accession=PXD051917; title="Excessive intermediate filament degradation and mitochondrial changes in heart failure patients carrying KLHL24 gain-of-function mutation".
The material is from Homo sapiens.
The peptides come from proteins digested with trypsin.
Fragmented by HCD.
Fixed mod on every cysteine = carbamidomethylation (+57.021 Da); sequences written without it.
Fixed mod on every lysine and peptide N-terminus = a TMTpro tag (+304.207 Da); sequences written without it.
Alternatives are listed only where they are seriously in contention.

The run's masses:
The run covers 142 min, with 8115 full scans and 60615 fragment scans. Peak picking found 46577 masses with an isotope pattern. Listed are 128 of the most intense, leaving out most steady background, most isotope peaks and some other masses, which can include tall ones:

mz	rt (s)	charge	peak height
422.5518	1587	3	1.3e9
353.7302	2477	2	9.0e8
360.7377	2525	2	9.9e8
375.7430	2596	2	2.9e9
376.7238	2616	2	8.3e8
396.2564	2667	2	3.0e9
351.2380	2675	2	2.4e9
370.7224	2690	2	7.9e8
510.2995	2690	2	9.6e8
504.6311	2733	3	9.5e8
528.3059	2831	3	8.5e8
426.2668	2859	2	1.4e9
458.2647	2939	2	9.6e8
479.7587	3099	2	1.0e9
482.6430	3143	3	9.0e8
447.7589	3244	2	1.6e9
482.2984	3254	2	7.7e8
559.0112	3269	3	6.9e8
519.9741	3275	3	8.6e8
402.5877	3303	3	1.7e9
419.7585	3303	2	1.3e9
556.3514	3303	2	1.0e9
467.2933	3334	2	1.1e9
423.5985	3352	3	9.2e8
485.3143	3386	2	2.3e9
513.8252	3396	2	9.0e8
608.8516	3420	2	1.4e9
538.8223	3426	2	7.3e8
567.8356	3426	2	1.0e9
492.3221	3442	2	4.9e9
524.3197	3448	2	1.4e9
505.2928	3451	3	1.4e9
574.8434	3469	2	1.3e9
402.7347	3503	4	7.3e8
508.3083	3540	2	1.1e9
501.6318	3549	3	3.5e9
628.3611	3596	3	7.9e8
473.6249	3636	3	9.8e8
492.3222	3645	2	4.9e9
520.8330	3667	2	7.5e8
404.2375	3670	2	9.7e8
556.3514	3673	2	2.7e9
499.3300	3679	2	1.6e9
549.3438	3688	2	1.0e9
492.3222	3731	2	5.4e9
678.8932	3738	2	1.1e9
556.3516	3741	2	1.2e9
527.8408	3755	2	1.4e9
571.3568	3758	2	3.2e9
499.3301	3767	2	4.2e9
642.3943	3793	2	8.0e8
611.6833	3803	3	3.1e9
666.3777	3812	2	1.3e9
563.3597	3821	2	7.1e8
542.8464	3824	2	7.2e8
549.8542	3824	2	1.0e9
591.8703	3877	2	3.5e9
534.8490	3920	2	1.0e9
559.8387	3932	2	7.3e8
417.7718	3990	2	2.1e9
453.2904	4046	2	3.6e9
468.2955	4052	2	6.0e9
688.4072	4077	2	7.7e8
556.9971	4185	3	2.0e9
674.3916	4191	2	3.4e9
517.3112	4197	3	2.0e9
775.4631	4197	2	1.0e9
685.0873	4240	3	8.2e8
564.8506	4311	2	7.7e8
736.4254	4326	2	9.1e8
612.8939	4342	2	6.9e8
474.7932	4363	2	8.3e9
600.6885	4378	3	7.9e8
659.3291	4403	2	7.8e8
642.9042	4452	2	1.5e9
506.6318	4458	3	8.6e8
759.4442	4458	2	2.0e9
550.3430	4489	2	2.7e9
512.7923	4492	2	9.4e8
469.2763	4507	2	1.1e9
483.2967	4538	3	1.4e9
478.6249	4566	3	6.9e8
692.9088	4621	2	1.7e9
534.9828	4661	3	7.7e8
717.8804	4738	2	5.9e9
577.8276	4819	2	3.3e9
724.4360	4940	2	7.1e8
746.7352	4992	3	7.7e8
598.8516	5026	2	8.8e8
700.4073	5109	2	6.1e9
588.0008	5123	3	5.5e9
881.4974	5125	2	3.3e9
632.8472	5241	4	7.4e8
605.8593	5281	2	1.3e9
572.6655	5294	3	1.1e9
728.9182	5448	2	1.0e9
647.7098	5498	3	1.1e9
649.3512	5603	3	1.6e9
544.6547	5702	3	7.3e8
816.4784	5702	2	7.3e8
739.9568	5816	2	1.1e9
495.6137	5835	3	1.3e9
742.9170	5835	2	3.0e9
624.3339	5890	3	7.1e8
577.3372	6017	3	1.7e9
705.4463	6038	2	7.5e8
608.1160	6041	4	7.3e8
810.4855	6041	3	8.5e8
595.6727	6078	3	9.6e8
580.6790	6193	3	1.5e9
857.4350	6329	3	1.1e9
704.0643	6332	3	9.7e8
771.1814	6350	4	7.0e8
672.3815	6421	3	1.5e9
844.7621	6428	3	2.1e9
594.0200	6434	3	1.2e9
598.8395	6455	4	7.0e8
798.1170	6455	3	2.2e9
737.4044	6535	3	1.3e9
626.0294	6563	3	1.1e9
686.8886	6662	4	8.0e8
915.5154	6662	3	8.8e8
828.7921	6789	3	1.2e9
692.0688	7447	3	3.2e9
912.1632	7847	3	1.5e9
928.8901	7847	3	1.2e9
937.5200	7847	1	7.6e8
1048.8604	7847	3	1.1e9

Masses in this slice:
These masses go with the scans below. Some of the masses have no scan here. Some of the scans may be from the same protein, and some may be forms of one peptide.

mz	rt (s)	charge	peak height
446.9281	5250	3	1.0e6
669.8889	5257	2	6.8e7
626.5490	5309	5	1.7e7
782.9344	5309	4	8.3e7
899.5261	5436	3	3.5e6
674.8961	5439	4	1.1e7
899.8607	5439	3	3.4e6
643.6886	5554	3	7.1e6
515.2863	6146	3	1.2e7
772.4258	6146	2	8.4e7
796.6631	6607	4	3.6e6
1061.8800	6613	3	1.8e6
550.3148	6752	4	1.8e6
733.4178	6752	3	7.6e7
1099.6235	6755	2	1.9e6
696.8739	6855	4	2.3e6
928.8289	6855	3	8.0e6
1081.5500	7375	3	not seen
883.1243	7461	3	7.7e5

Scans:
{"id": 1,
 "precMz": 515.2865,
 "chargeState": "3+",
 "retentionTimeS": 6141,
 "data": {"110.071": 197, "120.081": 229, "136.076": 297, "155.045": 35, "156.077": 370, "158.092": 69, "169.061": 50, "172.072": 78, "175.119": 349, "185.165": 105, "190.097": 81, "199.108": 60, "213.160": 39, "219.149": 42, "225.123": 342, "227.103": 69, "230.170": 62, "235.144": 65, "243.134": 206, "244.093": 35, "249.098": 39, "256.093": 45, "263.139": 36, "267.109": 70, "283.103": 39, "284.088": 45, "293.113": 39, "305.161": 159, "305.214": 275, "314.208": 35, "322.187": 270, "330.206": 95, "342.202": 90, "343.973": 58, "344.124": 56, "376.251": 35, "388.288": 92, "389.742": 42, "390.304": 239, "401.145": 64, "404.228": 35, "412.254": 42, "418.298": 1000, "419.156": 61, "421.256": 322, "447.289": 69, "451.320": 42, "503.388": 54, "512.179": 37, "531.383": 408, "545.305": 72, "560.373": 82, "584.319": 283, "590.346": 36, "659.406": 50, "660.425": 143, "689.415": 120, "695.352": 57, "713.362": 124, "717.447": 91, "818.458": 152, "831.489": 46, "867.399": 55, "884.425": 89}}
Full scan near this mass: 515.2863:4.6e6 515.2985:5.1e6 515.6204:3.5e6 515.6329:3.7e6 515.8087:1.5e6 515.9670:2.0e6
Leading candidate: LLEGNEYVFR
Reliability: 99%
Alternative assignments: none close
From: Titin (TTN, Q8WZ42)
What each peak is:
175.119,y1
322.187,y2
421.256,y3
584.319,y4
713.362,y5
884.425,y7
418.298,b1
531.383,b2
660.425,b3
717.447,b4
831.489,b5
158.092,y1-17
305.161,y2-17
404.228,y3-17
695.352,y5-18
867.399,y7-17
390.304,a1
503.388,a2
172.072,internal GN
225.123,internal LE-18
235.144,internal YV-28
243.134,internal LE
244.093,internal NE
263.139,internal YV
293.113,internal EY
120.081,imm F
136.076,imm Y
305.214,cleaved tag

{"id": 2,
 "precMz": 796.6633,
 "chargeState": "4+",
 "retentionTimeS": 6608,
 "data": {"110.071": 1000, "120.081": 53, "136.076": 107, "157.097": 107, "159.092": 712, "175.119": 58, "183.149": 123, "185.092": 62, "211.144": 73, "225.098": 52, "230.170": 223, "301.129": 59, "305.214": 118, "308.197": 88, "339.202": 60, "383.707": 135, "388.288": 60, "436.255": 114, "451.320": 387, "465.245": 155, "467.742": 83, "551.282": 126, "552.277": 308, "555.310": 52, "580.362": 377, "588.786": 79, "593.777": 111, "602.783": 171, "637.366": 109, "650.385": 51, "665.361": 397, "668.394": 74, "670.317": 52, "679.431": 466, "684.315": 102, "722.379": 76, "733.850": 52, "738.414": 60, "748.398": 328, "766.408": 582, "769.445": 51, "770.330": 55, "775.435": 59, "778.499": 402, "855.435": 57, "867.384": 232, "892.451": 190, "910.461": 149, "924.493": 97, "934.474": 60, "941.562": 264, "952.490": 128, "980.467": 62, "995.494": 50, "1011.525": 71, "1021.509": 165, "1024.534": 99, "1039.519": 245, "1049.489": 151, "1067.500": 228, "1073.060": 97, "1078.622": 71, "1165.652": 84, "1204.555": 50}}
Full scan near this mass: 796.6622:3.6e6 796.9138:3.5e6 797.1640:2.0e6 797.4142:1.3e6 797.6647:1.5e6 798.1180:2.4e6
Leading candidate: CSLTWSPPLQDGGSDISHYVVEK
Reliability: 99%
Alternative assignments: none close
From: Titin (TTN, Q8WZ42)
What each peak is:
451.320,y1
580.362,y2
679.431,y3
778.499,y4
941.562,y5
1078.622,y6
1165.652,y7
855.435,y13^2+
1024.534,y16^2+
1073.060,y17^2+
465.245,b1
552.277,b2
665.361,b3
766.408,b4
952.490,b5
1039.519,b6
910.461,y14-18^2+
748.398,b4-18
934.474,b5-18
1021.509,b6-18
637.366,a3
738.414,a4
924.493,a5
1011.525,a6
157.097,internal SP-28
183.149,internal PL-28
185.092,internal SP
211.144,internal PL
225.098,internal SH
301.129,internal HY
308.197,internal PPL
339.202,internal PLQ
436.255,internal PPLQ
551.282,internal PPLQD
110.071,imm H
136.076,imm Y
159.092,imm W
305.214,cleaved tag

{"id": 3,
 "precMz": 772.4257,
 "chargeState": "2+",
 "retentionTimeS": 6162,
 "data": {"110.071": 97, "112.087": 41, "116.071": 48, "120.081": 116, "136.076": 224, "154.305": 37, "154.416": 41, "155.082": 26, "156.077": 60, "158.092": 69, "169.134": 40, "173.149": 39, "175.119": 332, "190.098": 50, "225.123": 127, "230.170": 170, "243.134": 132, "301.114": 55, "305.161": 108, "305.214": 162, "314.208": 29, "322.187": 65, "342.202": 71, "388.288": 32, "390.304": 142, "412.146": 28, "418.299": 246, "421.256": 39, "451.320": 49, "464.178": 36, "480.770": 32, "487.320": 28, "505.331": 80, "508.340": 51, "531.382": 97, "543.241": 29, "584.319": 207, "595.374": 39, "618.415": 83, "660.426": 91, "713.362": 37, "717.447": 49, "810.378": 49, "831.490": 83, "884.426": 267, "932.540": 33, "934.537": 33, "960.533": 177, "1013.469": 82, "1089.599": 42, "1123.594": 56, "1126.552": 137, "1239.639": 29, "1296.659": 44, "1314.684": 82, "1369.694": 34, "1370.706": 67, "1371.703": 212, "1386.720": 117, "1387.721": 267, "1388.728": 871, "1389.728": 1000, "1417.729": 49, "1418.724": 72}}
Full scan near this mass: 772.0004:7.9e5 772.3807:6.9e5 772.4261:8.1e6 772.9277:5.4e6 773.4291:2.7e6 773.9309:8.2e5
Same neutral mass as scan 1, at another charge and at about the same time. Recurring here: scan 1's b4, b5, y1, y2, y3, y4, y5 and y7.
Leading candidate: LLEGNEYVFR
Reliability: 99%
Alternative assignments: none close
From: Titin (TTN, Q8WZ42)
What each peak is:
175.119,y1
322.187,y2
421.256,y3
584.319,y4
713.362,y5
884.426,y7
1013.469,y8
1126.552,y9
418.299,b1
531.382,b2
660.426,b3
717.447,b4
831.490,b5
960.533,b6
1123.594,b7
158.092,y1-17
305.161,y2-17
810.378,y6-17
390.304,a1
932.540,a6
301.114,internal EGN
464.178,internal GNEY
112.087,imm R-17
120.081,imm F
136.076,imm Y
305.214,cleaved tag

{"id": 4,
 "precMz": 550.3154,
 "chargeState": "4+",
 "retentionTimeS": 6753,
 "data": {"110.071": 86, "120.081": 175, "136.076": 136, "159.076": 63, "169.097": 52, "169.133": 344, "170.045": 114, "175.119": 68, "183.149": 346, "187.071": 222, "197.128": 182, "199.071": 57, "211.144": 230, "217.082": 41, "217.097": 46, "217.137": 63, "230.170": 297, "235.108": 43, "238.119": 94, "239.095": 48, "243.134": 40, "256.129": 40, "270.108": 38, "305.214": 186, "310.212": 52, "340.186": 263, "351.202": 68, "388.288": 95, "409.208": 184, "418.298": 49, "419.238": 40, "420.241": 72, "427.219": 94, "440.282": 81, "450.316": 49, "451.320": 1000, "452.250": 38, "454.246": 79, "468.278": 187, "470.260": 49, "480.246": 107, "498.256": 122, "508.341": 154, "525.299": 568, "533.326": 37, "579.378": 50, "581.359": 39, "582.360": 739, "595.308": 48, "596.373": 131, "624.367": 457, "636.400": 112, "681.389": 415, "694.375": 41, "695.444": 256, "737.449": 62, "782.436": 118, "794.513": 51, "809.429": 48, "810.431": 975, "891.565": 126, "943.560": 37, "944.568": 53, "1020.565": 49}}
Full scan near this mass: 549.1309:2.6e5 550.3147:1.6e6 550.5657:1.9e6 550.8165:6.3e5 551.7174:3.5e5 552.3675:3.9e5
Leading candidate: YGVGEPLESAPVLMK
Reliability: 99%
Alternative assignments: none close
From: Titin (TTN, Q8WZ42)
What each peak is:
451.320,y1
582.360,y2
695.444,y3
794.513,y4
891.565,y5
419.238,y13^4+
468.278,b1
525.299,b2
624.367,b3
681.389,b4
810.431,b5
1020.565,b7
440.282,a1
596.373,a3
782.436,a5
159.076,internal SA
169.097,internal AP
169.133,internal PV-28
183.149,internal PL-28
187.071,internal GE
197.128,internal PV
199.071,internal ES-18
211.144,internal PL
217.082,internal ES
238.119,internal SAP-18
243.134,internal LE
256.129,internal SAP
310.212,internal PVL
340.186,internal EPL
427.219,internal PLES
498.256,internal PLESA
595.308,internal PLESAP
136.076,imm Y
305.214,cleaved tag

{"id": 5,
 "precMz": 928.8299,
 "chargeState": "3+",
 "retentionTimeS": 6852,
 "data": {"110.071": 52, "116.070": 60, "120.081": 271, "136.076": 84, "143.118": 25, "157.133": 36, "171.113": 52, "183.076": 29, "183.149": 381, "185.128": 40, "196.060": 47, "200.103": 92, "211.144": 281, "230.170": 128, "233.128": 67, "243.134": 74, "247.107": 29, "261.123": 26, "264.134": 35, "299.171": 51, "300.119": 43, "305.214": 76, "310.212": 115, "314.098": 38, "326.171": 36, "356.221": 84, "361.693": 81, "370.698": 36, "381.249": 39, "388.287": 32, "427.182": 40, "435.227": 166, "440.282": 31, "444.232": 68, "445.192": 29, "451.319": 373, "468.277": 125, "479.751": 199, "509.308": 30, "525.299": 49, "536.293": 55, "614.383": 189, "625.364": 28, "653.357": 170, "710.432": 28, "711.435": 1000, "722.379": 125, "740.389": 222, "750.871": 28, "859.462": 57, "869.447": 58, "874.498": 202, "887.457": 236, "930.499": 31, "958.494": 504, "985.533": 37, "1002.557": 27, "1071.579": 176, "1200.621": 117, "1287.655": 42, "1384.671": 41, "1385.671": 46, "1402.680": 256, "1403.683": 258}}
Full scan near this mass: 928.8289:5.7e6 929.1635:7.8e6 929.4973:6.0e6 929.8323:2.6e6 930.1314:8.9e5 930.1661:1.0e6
Leading candidate: YGQSFALESDPIVAQYPYK
Reliability: 99%
Alternative assignments: none close
From: Titin (TTN, Q8WZ42)
What each peak is:
451.319,y1
614.383,y2
711.435,y3
356.221,y3^2+
874.498,y4
1002.557,y5
468.277,b1
525.299,b2
653.357,b3
740.389,b4
887.457,b5
958.494,b6
1071.579,b7
1200.621,b8
1287.655,b9
1402.680,b10
985.533,y5-17
722.379,b4-18
869.447,b5-18
1384.671,b10-18
440.282,a1
625.364,a3
859.462,a5
930.499,a6
143.118,internal VA-28
157.133,internal AL-28
171.113,internal VA
183.149,internal PI-28
185.128,internal AL
200.103,internal AQ
211.144,internal PI
233.128,internal YP-28
243.134,internal LE
261.123,internal YP
299.171,internal VAQ
300.119,internal SDP
310.212,internal PIV
326.171,internal DPI
381.249,internal PIVA
445.192,internal LESD
509.308,internal PIVAQ
120.081,imm F
136.076,imm Y
305.214,cleaved tag
1385.671,b10-18 iso1
1403.683,b10 iso1

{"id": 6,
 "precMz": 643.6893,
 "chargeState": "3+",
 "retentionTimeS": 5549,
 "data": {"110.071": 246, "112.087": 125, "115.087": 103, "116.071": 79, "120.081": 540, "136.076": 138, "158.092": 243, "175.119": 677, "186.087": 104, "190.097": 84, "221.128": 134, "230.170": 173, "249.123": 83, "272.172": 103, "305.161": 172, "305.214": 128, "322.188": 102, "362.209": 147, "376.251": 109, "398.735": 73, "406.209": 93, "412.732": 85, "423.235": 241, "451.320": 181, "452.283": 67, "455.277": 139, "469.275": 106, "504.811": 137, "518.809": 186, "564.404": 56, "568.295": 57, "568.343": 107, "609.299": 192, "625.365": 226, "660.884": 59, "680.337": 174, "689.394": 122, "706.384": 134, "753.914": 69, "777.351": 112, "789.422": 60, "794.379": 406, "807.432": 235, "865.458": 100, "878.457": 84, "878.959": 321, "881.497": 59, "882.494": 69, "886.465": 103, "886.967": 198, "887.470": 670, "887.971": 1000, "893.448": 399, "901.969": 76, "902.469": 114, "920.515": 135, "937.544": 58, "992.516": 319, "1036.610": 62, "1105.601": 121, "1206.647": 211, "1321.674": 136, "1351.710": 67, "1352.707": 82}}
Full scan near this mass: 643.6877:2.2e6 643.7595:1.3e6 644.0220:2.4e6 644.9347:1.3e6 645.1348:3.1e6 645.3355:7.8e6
Leading candidate: FRDTIVVNAGETFR
Reliability: 99%
Alternative assignments: none close
From: Titin (TTN, Q8WZ42)
What each peak is:
175.119,y1
322.188,y2
423.235,y3
609.299,y5
680.337,y6
794.379,y7
893.448,y8
992.516,y9
1105.601,y10
1206.647,y11
1321.674,y12
452.283,b1
362.209,b3^2+
412.732,b4^2+
937.544,b5
469.275,b5^2+
1036.610,b6
518.809,b6^2+
568.343,b7^2+
625.365,b8^2+
660.884,b9^2+
689.394,b10^2+
753.914,b11^2+
158.092,y1-17
305.161,y2-17
406.209,y3-17
777.351,y7-17
706.384,b3-17
807.432,b4-17
920.515,b5-17
186.087,internal NA
221.128,internal TF-28
249.123,internal TF
112.087,imm R-17
120.081,imm F
305.214,cleaved tag

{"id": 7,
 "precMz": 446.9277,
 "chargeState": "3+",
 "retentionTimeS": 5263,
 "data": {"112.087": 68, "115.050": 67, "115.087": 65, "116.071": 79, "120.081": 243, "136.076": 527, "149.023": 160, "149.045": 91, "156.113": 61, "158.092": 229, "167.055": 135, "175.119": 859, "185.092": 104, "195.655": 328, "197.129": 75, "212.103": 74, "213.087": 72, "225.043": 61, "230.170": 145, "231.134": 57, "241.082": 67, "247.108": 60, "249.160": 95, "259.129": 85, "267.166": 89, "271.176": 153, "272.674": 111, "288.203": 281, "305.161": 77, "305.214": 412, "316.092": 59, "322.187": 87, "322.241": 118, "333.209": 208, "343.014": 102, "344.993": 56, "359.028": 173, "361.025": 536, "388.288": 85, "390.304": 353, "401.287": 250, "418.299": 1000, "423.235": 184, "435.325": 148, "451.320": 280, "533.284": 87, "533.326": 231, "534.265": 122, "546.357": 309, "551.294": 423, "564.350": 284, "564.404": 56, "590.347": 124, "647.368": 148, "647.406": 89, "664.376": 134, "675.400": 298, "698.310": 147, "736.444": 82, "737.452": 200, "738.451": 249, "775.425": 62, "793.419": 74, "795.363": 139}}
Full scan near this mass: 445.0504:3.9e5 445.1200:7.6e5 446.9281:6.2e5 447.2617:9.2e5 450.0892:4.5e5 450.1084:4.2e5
Leading candidate: IDGGQYILR
Reliability: 99%
Alternative assignments: none close
From: Titin (TTN, Q8WZ42)
What each peak is:
175.119,y1
288.203,y2
401.287,y3
564.350,y4
418.299,b1
533.326,b2
590.347,b3
647.368,b4
775.425,b5
158.092,y1-17
271.176,y2-17
390.304,a1
112.087,imm R-17
136.076,imm Y
305.214,cleaved tag
Further peaks fit a co-eluting peptide: IQEIQTFR/3 at m/z 446.93, with y2 322.187, y3 423.235, b2 546.357, y4 551.294, y5 664.376, b3 675.400, y6 793.419

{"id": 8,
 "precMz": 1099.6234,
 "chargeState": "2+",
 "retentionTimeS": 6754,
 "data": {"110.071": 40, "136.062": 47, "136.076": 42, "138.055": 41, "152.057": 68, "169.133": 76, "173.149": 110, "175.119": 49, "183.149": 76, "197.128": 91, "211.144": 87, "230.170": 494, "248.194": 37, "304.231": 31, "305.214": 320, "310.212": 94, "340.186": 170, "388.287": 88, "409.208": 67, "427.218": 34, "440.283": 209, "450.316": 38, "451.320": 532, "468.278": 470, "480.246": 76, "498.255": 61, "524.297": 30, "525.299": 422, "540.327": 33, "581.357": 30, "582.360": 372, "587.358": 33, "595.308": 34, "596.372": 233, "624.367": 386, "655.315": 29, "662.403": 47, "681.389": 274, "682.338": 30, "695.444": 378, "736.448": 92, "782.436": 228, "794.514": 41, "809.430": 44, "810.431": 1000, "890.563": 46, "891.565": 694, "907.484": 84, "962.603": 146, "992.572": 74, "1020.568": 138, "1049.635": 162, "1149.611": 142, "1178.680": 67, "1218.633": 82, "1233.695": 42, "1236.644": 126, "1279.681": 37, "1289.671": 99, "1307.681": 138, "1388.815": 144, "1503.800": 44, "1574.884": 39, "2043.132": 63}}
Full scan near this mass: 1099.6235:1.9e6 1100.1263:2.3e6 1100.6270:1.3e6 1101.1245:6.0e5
The same neutral mass as scan 4, in a different charge state and at about the same time. Recurring here: that scan's b4, b5, b7, y1, y2, y3, y4 and y5.
Leading candidate: YGVGEPLESAPVLMK
Reliability: 99%
Alternative assignments: none close
From: Titin (TTN, Q8WZ42)
What each peak is:
451.320,y1
582.360,y2
695.444,y3
794.514,y4
891.565,y5
962.603,y6
1049.635,y7
1178.680,y8
1388.815,y10
1574.884,y12
468.278,b1
525.299,b2
624.367,b3
681.389,b4
810.431,b5
907.484,b6
1020.568,b7
1149.611,b8
1236.644,b9
1307.681,b10
1503.800,b12
1218.633,b9-18
1289.671,b10-18
440.283,a1
596.372,a3
782.436,a5
992.572,a7
1279.681,a10
169.133,internal PV-28
183.149,internal PL-28
197.128,internal PV
211.144,internal PL
310.212,internal PVL
340.186,internal EPL
427.218,internal PLES
498.255,internal PLESA
595.308,internal PLESAP
136.076,imm Y
305.214,cleaved tag

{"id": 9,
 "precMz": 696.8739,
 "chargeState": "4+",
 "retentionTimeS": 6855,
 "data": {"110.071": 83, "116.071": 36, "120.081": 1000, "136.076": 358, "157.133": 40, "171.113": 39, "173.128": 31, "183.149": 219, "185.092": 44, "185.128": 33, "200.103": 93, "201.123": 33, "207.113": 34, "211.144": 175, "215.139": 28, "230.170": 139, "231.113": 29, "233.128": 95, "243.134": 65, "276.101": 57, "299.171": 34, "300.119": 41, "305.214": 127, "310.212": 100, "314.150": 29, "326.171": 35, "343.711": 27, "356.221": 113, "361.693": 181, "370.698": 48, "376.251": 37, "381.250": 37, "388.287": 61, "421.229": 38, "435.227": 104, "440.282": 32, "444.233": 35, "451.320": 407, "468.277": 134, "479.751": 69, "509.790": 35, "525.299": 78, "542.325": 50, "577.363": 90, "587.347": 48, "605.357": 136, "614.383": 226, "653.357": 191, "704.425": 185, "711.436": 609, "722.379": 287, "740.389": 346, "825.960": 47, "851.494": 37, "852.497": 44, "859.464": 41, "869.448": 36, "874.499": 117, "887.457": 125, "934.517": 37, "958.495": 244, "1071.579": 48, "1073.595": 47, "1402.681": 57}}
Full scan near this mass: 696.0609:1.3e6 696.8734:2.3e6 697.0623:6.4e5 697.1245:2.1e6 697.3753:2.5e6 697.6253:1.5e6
Same neutral mass as scan 5, at another charge and at about the same time. Shared peaks include that scan's b6, b7, b10, y1, y2, y3, y3^2+ and y4.
Leading candidate: YGQSFALESDPIVAQYPYK
Reliability: 99%
Alternative assignments: none close
From: Titin (TTN, Q8WZ42)
What each peak is:
451.320,y1
614.383,y2
711.436,y3
356.221,y3^2+
874.499,y4
1073.595,y6
468.277,b1
525.299,b2
653.357,b3
740.389,b4
887.457,b5
958.495,b6
1071.579,b7
1402.681,b10
722.379,b4-18
869.448,b5-18
440.282,a1
859.464,a5
157.133,internal AL-28
171.113,internal VA
183.149,internal PI-28
185.128,internal AL
200.103,internal AQ
211.144,internal PI
215.139,internal LE-28
243.134,internal LE
299.171,internal VAQ
300.119,internal SDP
310.212,internal PIV
326.171,internal DPI
381.250,internal PIVA
120.081,imm F
136.076,imm Y
305.214,cleaved tag

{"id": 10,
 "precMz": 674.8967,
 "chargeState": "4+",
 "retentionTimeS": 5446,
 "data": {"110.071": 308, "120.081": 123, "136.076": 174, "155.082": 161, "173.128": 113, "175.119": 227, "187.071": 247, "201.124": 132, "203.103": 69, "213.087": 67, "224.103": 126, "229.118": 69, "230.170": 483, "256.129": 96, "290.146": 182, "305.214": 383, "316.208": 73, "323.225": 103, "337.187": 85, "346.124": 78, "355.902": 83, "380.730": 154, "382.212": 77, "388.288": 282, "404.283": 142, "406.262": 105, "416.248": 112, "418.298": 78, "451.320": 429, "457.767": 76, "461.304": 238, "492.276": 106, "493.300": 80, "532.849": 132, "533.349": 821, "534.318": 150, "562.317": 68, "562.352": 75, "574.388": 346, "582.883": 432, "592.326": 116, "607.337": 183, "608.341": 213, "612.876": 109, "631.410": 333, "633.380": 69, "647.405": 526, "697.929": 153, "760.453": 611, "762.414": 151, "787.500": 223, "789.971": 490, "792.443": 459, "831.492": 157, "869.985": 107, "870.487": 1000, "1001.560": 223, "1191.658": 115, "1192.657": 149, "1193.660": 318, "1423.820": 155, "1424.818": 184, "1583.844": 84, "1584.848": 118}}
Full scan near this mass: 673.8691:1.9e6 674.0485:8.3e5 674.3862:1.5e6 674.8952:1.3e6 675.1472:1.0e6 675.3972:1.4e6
Leading candidate: VGLGEATSVPGTVKPEDK
Reliability: 99%
Alternative assignments: none close
From: Titin (TTN, Q8WZ42)
What each peak is:
451.320,y1
792.443,y4
612.876,y5^2+
789.971,y9^2+
404.283,b1
461.304,b2
574.388,b3
631.410,b4
760.453,b5
831.492,b6
1001.560,b8-18
256.129,internal PGT
787.500,internal PGTVK
305.214,cleaved tag

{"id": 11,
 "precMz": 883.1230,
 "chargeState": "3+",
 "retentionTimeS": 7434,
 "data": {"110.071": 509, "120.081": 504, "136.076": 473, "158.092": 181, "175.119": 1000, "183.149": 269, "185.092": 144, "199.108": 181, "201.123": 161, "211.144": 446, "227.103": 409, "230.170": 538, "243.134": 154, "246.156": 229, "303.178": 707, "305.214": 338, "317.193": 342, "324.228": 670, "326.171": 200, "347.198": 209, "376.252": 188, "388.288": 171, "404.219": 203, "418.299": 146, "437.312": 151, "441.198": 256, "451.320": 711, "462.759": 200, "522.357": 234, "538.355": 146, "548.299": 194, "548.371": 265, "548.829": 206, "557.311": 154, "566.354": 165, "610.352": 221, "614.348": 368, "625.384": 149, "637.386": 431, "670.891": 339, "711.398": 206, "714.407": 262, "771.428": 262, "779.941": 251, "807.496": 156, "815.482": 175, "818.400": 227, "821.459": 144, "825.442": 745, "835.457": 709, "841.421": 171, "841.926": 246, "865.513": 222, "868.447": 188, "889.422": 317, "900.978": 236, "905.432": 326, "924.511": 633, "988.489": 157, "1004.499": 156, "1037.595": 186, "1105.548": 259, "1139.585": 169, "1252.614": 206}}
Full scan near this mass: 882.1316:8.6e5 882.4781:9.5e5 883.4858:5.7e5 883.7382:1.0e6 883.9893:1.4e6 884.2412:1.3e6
Leading candidate: ASFTNVIETQFTVSGLTEDQR
Reliability: 99%
Alternative assignments: none close
From: Titin (TTN, Q8WZ42)
What each peak is:
175.119,y1
303.178,y2
818.400,y7
905.432,y8
1004.499,y9
1105.548,y10
1252.614,y11
376.252,b1
610.352,b3
711.398,b4
825.442,b5
924.511,b6
1037.595,b7
158.092,y1-17
120.081,imm F
305.214,cleaved tag

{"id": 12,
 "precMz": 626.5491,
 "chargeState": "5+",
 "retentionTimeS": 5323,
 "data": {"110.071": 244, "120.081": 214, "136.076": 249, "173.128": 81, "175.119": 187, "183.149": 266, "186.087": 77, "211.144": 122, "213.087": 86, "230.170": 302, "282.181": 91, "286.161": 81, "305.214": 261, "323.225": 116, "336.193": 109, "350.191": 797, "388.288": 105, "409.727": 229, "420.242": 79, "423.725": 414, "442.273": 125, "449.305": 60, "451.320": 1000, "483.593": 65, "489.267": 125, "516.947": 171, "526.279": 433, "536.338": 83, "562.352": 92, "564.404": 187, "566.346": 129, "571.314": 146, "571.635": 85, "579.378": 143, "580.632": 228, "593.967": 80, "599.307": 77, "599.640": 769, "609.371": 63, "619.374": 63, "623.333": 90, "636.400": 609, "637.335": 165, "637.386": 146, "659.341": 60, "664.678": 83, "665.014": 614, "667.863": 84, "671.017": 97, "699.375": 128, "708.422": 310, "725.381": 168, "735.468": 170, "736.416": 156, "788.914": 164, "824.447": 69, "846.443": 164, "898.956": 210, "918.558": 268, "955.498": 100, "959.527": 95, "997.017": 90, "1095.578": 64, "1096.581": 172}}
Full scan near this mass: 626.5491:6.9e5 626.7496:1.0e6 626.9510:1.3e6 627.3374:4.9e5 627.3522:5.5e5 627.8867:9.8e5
Leading candidate: ETHKDDGGQYGITVANVVGQK
Reliability: 98%
Alternative assignments: none close
From: Titin (TTN, Q8WZ42)
What each peak is:
451.320,y1
579.378,y2
636.400,y3
735.468,y4
667.863,b6^2+
483.593,b8^3+
788.914,b9^2+
526.279,b9^3+
580.632,b10^3+
898.956,b11^2+
599.640,b11^3+
955.498,b12^2+
637.335,b12^3+
671.017,b13^3+
562.352,y2-17
619.374,y3-17
997.017,b13-18^2+
186.087,internal GQ
110.071,imm H
136.076,imm Y
305.214,cleaved tag

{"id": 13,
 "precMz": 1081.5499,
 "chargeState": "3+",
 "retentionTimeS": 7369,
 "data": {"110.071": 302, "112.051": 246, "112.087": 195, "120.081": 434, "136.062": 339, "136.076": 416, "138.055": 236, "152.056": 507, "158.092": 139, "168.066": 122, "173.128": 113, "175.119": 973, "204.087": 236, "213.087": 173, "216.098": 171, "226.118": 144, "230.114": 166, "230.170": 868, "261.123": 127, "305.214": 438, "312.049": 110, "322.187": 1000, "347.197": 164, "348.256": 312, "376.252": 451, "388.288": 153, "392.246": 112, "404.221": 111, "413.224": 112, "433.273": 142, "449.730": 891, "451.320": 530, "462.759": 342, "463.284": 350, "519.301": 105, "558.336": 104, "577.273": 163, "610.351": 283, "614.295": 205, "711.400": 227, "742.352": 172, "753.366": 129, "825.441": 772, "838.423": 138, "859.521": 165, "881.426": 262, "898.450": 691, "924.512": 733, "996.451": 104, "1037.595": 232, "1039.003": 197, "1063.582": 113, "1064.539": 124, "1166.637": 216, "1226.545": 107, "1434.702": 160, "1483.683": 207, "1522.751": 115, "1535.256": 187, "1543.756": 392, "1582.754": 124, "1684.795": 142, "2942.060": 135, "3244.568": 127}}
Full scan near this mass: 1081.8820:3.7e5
Compared with scan 11, the neutral mass is about 595.28 Da heavier. Shared peaks include that scan's b1, b3, b4, b5, b6, b7 and y1. Moved by the same mass: that scan's y2 to 898.450 (y6 here).
Leading candidate: ASFTNVIETQFTVSGLTEDQRYEFR
Reliability: 99%
Alternative assignments: none close
From: Titin (TTN, Q8WZ42)
What each peak is:
175.119,y1
322.187,y2
226.118,y3^2+
614.295,y4
898.450,y6
449.730,y6^2+
1039.003,y17^2+
376.252,b1
463.284,b2
610.351,b3
711.400,b4
825.441,b5
924.512,b6
1037.595,b7
1166.637,b8
158.092,y1-17
753.366,y5-17
881.426,y6-17
996.451,y7-17
1226.545,y9-17
1483.683,y12-17
1582.754,y13-17
348.256,a1
216.098,internal TN
230.114,internal TQ
577.273,internal QRYE
112.087,imm R-17
120.081,imm F
136.076,imm Y
305.214,cleaved tag

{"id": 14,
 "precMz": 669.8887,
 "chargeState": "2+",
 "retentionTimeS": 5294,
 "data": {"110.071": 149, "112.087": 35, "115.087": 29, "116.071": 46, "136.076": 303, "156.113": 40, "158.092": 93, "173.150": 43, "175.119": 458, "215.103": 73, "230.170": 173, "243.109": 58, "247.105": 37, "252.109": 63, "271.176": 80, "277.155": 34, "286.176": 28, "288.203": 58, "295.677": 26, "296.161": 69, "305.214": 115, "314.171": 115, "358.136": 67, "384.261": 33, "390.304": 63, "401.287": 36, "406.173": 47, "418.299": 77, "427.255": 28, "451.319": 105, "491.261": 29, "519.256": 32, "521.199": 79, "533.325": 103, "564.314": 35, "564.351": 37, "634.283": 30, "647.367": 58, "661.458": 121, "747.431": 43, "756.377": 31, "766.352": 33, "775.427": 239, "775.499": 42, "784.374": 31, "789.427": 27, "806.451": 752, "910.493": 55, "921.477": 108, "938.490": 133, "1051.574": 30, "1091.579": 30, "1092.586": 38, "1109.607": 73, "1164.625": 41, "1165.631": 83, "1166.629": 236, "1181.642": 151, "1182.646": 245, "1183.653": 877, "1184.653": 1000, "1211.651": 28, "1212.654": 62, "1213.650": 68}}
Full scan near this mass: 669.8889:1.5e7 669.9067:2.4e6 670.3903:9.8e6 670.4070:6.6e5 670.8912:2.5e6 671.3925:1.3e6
The same neutral mass as scan 7, at another charge. Shared peaks include that scan's b1, b2, b4, b5, y1, y2, y3 and y4.
Leading candidate: IDGGQYILR
Reliability: 99%
Alternative assignments: none close
From: Titin (TTN, Q8WZ42)
What each peak is:
175.119,y1
288.203,y2
401.287,y3
564.351,y4
806.451,y7
921.477,y8
418.299,b1
533.325,b2
647.367,b4
775.427,b5
938.490,b6
1051.574,b7
158.092,y1-17
271.176,y2-17
384.261,y3-17
789.427,y7-17
390.304,a1
747.431,a5
910.493,a6
243.109,internal GGQ
358.136,internal DGGQ
406.173,internal GGQY
112.087,imm R-17
136.076,imm Y
305.214,cleaved tag

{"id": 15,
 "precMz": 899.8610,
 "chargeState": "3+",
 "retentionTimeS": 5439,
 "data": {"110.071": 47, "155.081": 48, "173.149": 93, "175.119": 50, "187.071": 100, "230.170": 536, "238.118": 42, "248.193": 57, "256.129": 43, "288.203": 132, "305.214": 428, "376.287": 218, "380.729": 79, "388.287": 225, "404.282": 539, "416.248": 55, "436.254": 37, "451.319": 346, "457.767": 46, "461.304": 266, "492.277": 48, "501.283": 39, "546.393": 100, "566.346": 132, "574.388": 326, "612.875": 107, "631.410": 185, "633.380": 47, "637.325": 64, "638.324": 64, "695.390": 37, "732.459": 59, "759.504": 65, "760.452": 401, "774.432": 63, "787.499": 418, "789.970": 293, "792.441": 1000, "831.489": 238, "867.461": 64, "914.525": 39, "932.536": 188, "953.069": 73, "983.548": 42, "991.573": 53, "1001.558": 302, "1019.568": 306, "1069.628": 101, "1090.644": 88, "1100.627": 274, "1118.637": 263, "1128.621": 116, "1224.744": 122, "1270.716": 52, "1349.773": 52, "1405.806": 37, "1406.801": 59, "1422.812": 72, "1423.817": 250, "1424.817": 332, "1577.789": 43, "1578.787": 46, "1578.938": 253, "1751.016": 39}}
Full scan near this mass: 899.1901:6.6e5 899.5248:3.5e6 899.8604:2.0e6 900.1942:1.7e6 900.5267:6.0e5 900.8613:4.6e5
Leading candidate: VGLGEATSVPGTVKPEDK with an M+1 precursor
Reliability: 99%
Alternative assignments: none close
From: Titin (TTN, Q8WZ42)
What each peak is:
451.319,y1
566.346,y2
695.390,y3
792.441,y4
1224.744,y5
612.875,y5^2+
1578.938,y9
789.970,y9^2+
404.282,b1
461.304,b2
574.388,b3
631.410,b4
760.452,b5
831.489,b6
932.536,b7
1019.568,b8
1118.637,b9
953.069,b14^2+
774.432,y4-18
914.525,b7-18
1001.558,b8-18
1100.627,b9-18
376.287,a1
546.393,a3
732.459,a5
991.573,a8
1090.644,a9
155.081,internal PG
187.071,internal GE
238.118,internal PGT-18
256.129,internal PGT
787.499,internal PGTVK
305.214,cleaved tag

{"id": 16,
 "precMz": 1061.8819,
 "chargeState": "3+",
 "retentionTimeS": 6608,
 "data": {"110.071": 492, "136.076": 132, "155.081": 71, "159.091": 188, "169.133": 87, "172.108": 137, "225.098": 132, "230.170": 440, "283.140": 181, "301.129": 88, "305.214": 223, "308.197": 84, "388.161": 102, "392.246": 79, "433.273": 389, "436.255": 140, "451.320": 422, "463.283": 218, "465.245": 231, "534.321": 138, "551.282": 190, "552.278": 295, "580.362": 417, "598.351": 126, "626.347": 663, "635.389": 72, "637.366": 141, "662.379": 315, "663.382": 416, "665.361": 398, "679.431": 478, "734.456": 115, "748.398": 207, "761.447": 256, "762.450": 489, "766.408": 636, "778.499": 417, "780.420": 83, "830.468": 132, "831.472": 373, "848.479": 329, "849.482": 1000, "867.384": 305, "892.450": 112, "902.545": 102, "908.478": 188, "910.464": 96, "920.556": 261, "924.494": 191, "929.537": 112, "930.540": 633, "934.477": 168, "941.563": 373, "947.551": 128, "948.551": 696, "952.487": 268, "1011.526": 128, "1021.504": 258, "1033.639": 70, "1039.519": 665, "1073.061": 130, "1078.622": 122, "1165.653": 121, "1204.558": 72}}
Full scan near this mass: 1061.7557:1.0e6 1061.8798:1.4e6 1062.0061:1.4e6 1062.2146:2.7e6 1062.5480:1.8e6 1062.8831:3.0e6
The same neutral mass as scan 2, in a different charge state and at about the same time. Shared peaks include scan 2's y1, y2, y3, y4, y5, y6, y7 and y17^2+.
Leading candidate: CSLTWSPPLQDGGSDISHYVVEK
Reliability: 99%
Alternative assignments: none close
From: Titin (TTN, Q8WZ42)
What each peak is:
451.320,y1
580.362,y2
679.431,y3
778.499,y4
941.563,y5
1078.622,y6
1165.653,y7
1073.061,y17^2+
465.245,b1
552.278,b2
665.361,b3
766.408,b4
952.487,b5
1039.519,b6
910.464,y14-18^2+
748.398,b4-18
934.477,b5-18
1021.504,b6-18
637.366,a3
924.494,a5
1011.526,a6
308.197,internal PPL
388.161,internal SHY
436.255,internal PPLQ
551.282,internal PPLQD
110.071,imm H
136.076,imm Y
159.091,imm W
305.214,cleaved tag

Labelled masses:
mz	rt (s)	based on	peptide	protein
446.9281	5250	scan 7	IDGGQYILR	TTN
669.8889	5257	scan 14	IDGGQYILR	TTN
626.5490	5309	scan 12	ETHKDDGGQYGITVANVVGQK	TTN
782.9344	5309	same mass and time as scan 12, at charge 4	ETHKDDGGQYGITVANVVGQK	TTN
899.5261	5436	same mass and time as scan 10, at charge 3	VGLGEATSVPGTVKPEDK	TTN
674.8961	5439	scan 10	VGLGEATSVPGTVKPEDK	TTN
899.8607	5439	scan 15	VGLGEATSVPGTVKPEDK with an M+1 precursor	TTN
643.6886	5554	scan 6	FRDTIVVNAGETFR	TTN
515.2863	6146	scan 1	LLEGNEYVFR	TTN
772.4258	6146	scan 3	LLEGNEYVFR	TTN
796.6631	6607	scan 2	CSLTWSPPLQDGGSDISHYVVEK	TTN
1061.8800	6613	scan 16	CSLTWSPPLQDGGSDISHYVVEK	TTN
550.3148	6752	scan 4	YGVGEPLESAPVLMK	TTN
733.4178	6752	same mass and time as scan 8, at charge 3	YGVGEPLESAPVLMK	TTN
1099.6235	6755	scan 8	YGVGEPLESAPVLMK	TTN
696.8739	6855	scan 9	YGQSFALESDPIVAQYPYK	TTN
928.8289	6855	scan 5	YGQSFALESDPIVAQYPYK	TTN
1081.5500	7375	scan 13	ASFTNVIETQFTVSGLTEDQRYEFR	TTN
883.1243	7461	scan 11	ASFTNVIETQFTVSGLTEDQR	TTN

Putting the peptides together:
- Scans 1, 2, 3, 4, 5, 6, 7, 8, 9, 10, 11, 12, 13, 14, 15 and 16: 10 peptides of Titin (TTN, Q8WZ42). These scans cover residues 24218-24238, 24330-24348, 24497-24521, 24558-24571, 24618-24626, 24663-24685, 24710-24719, 24726-24740 and 24928-24945 of its 34350 residues.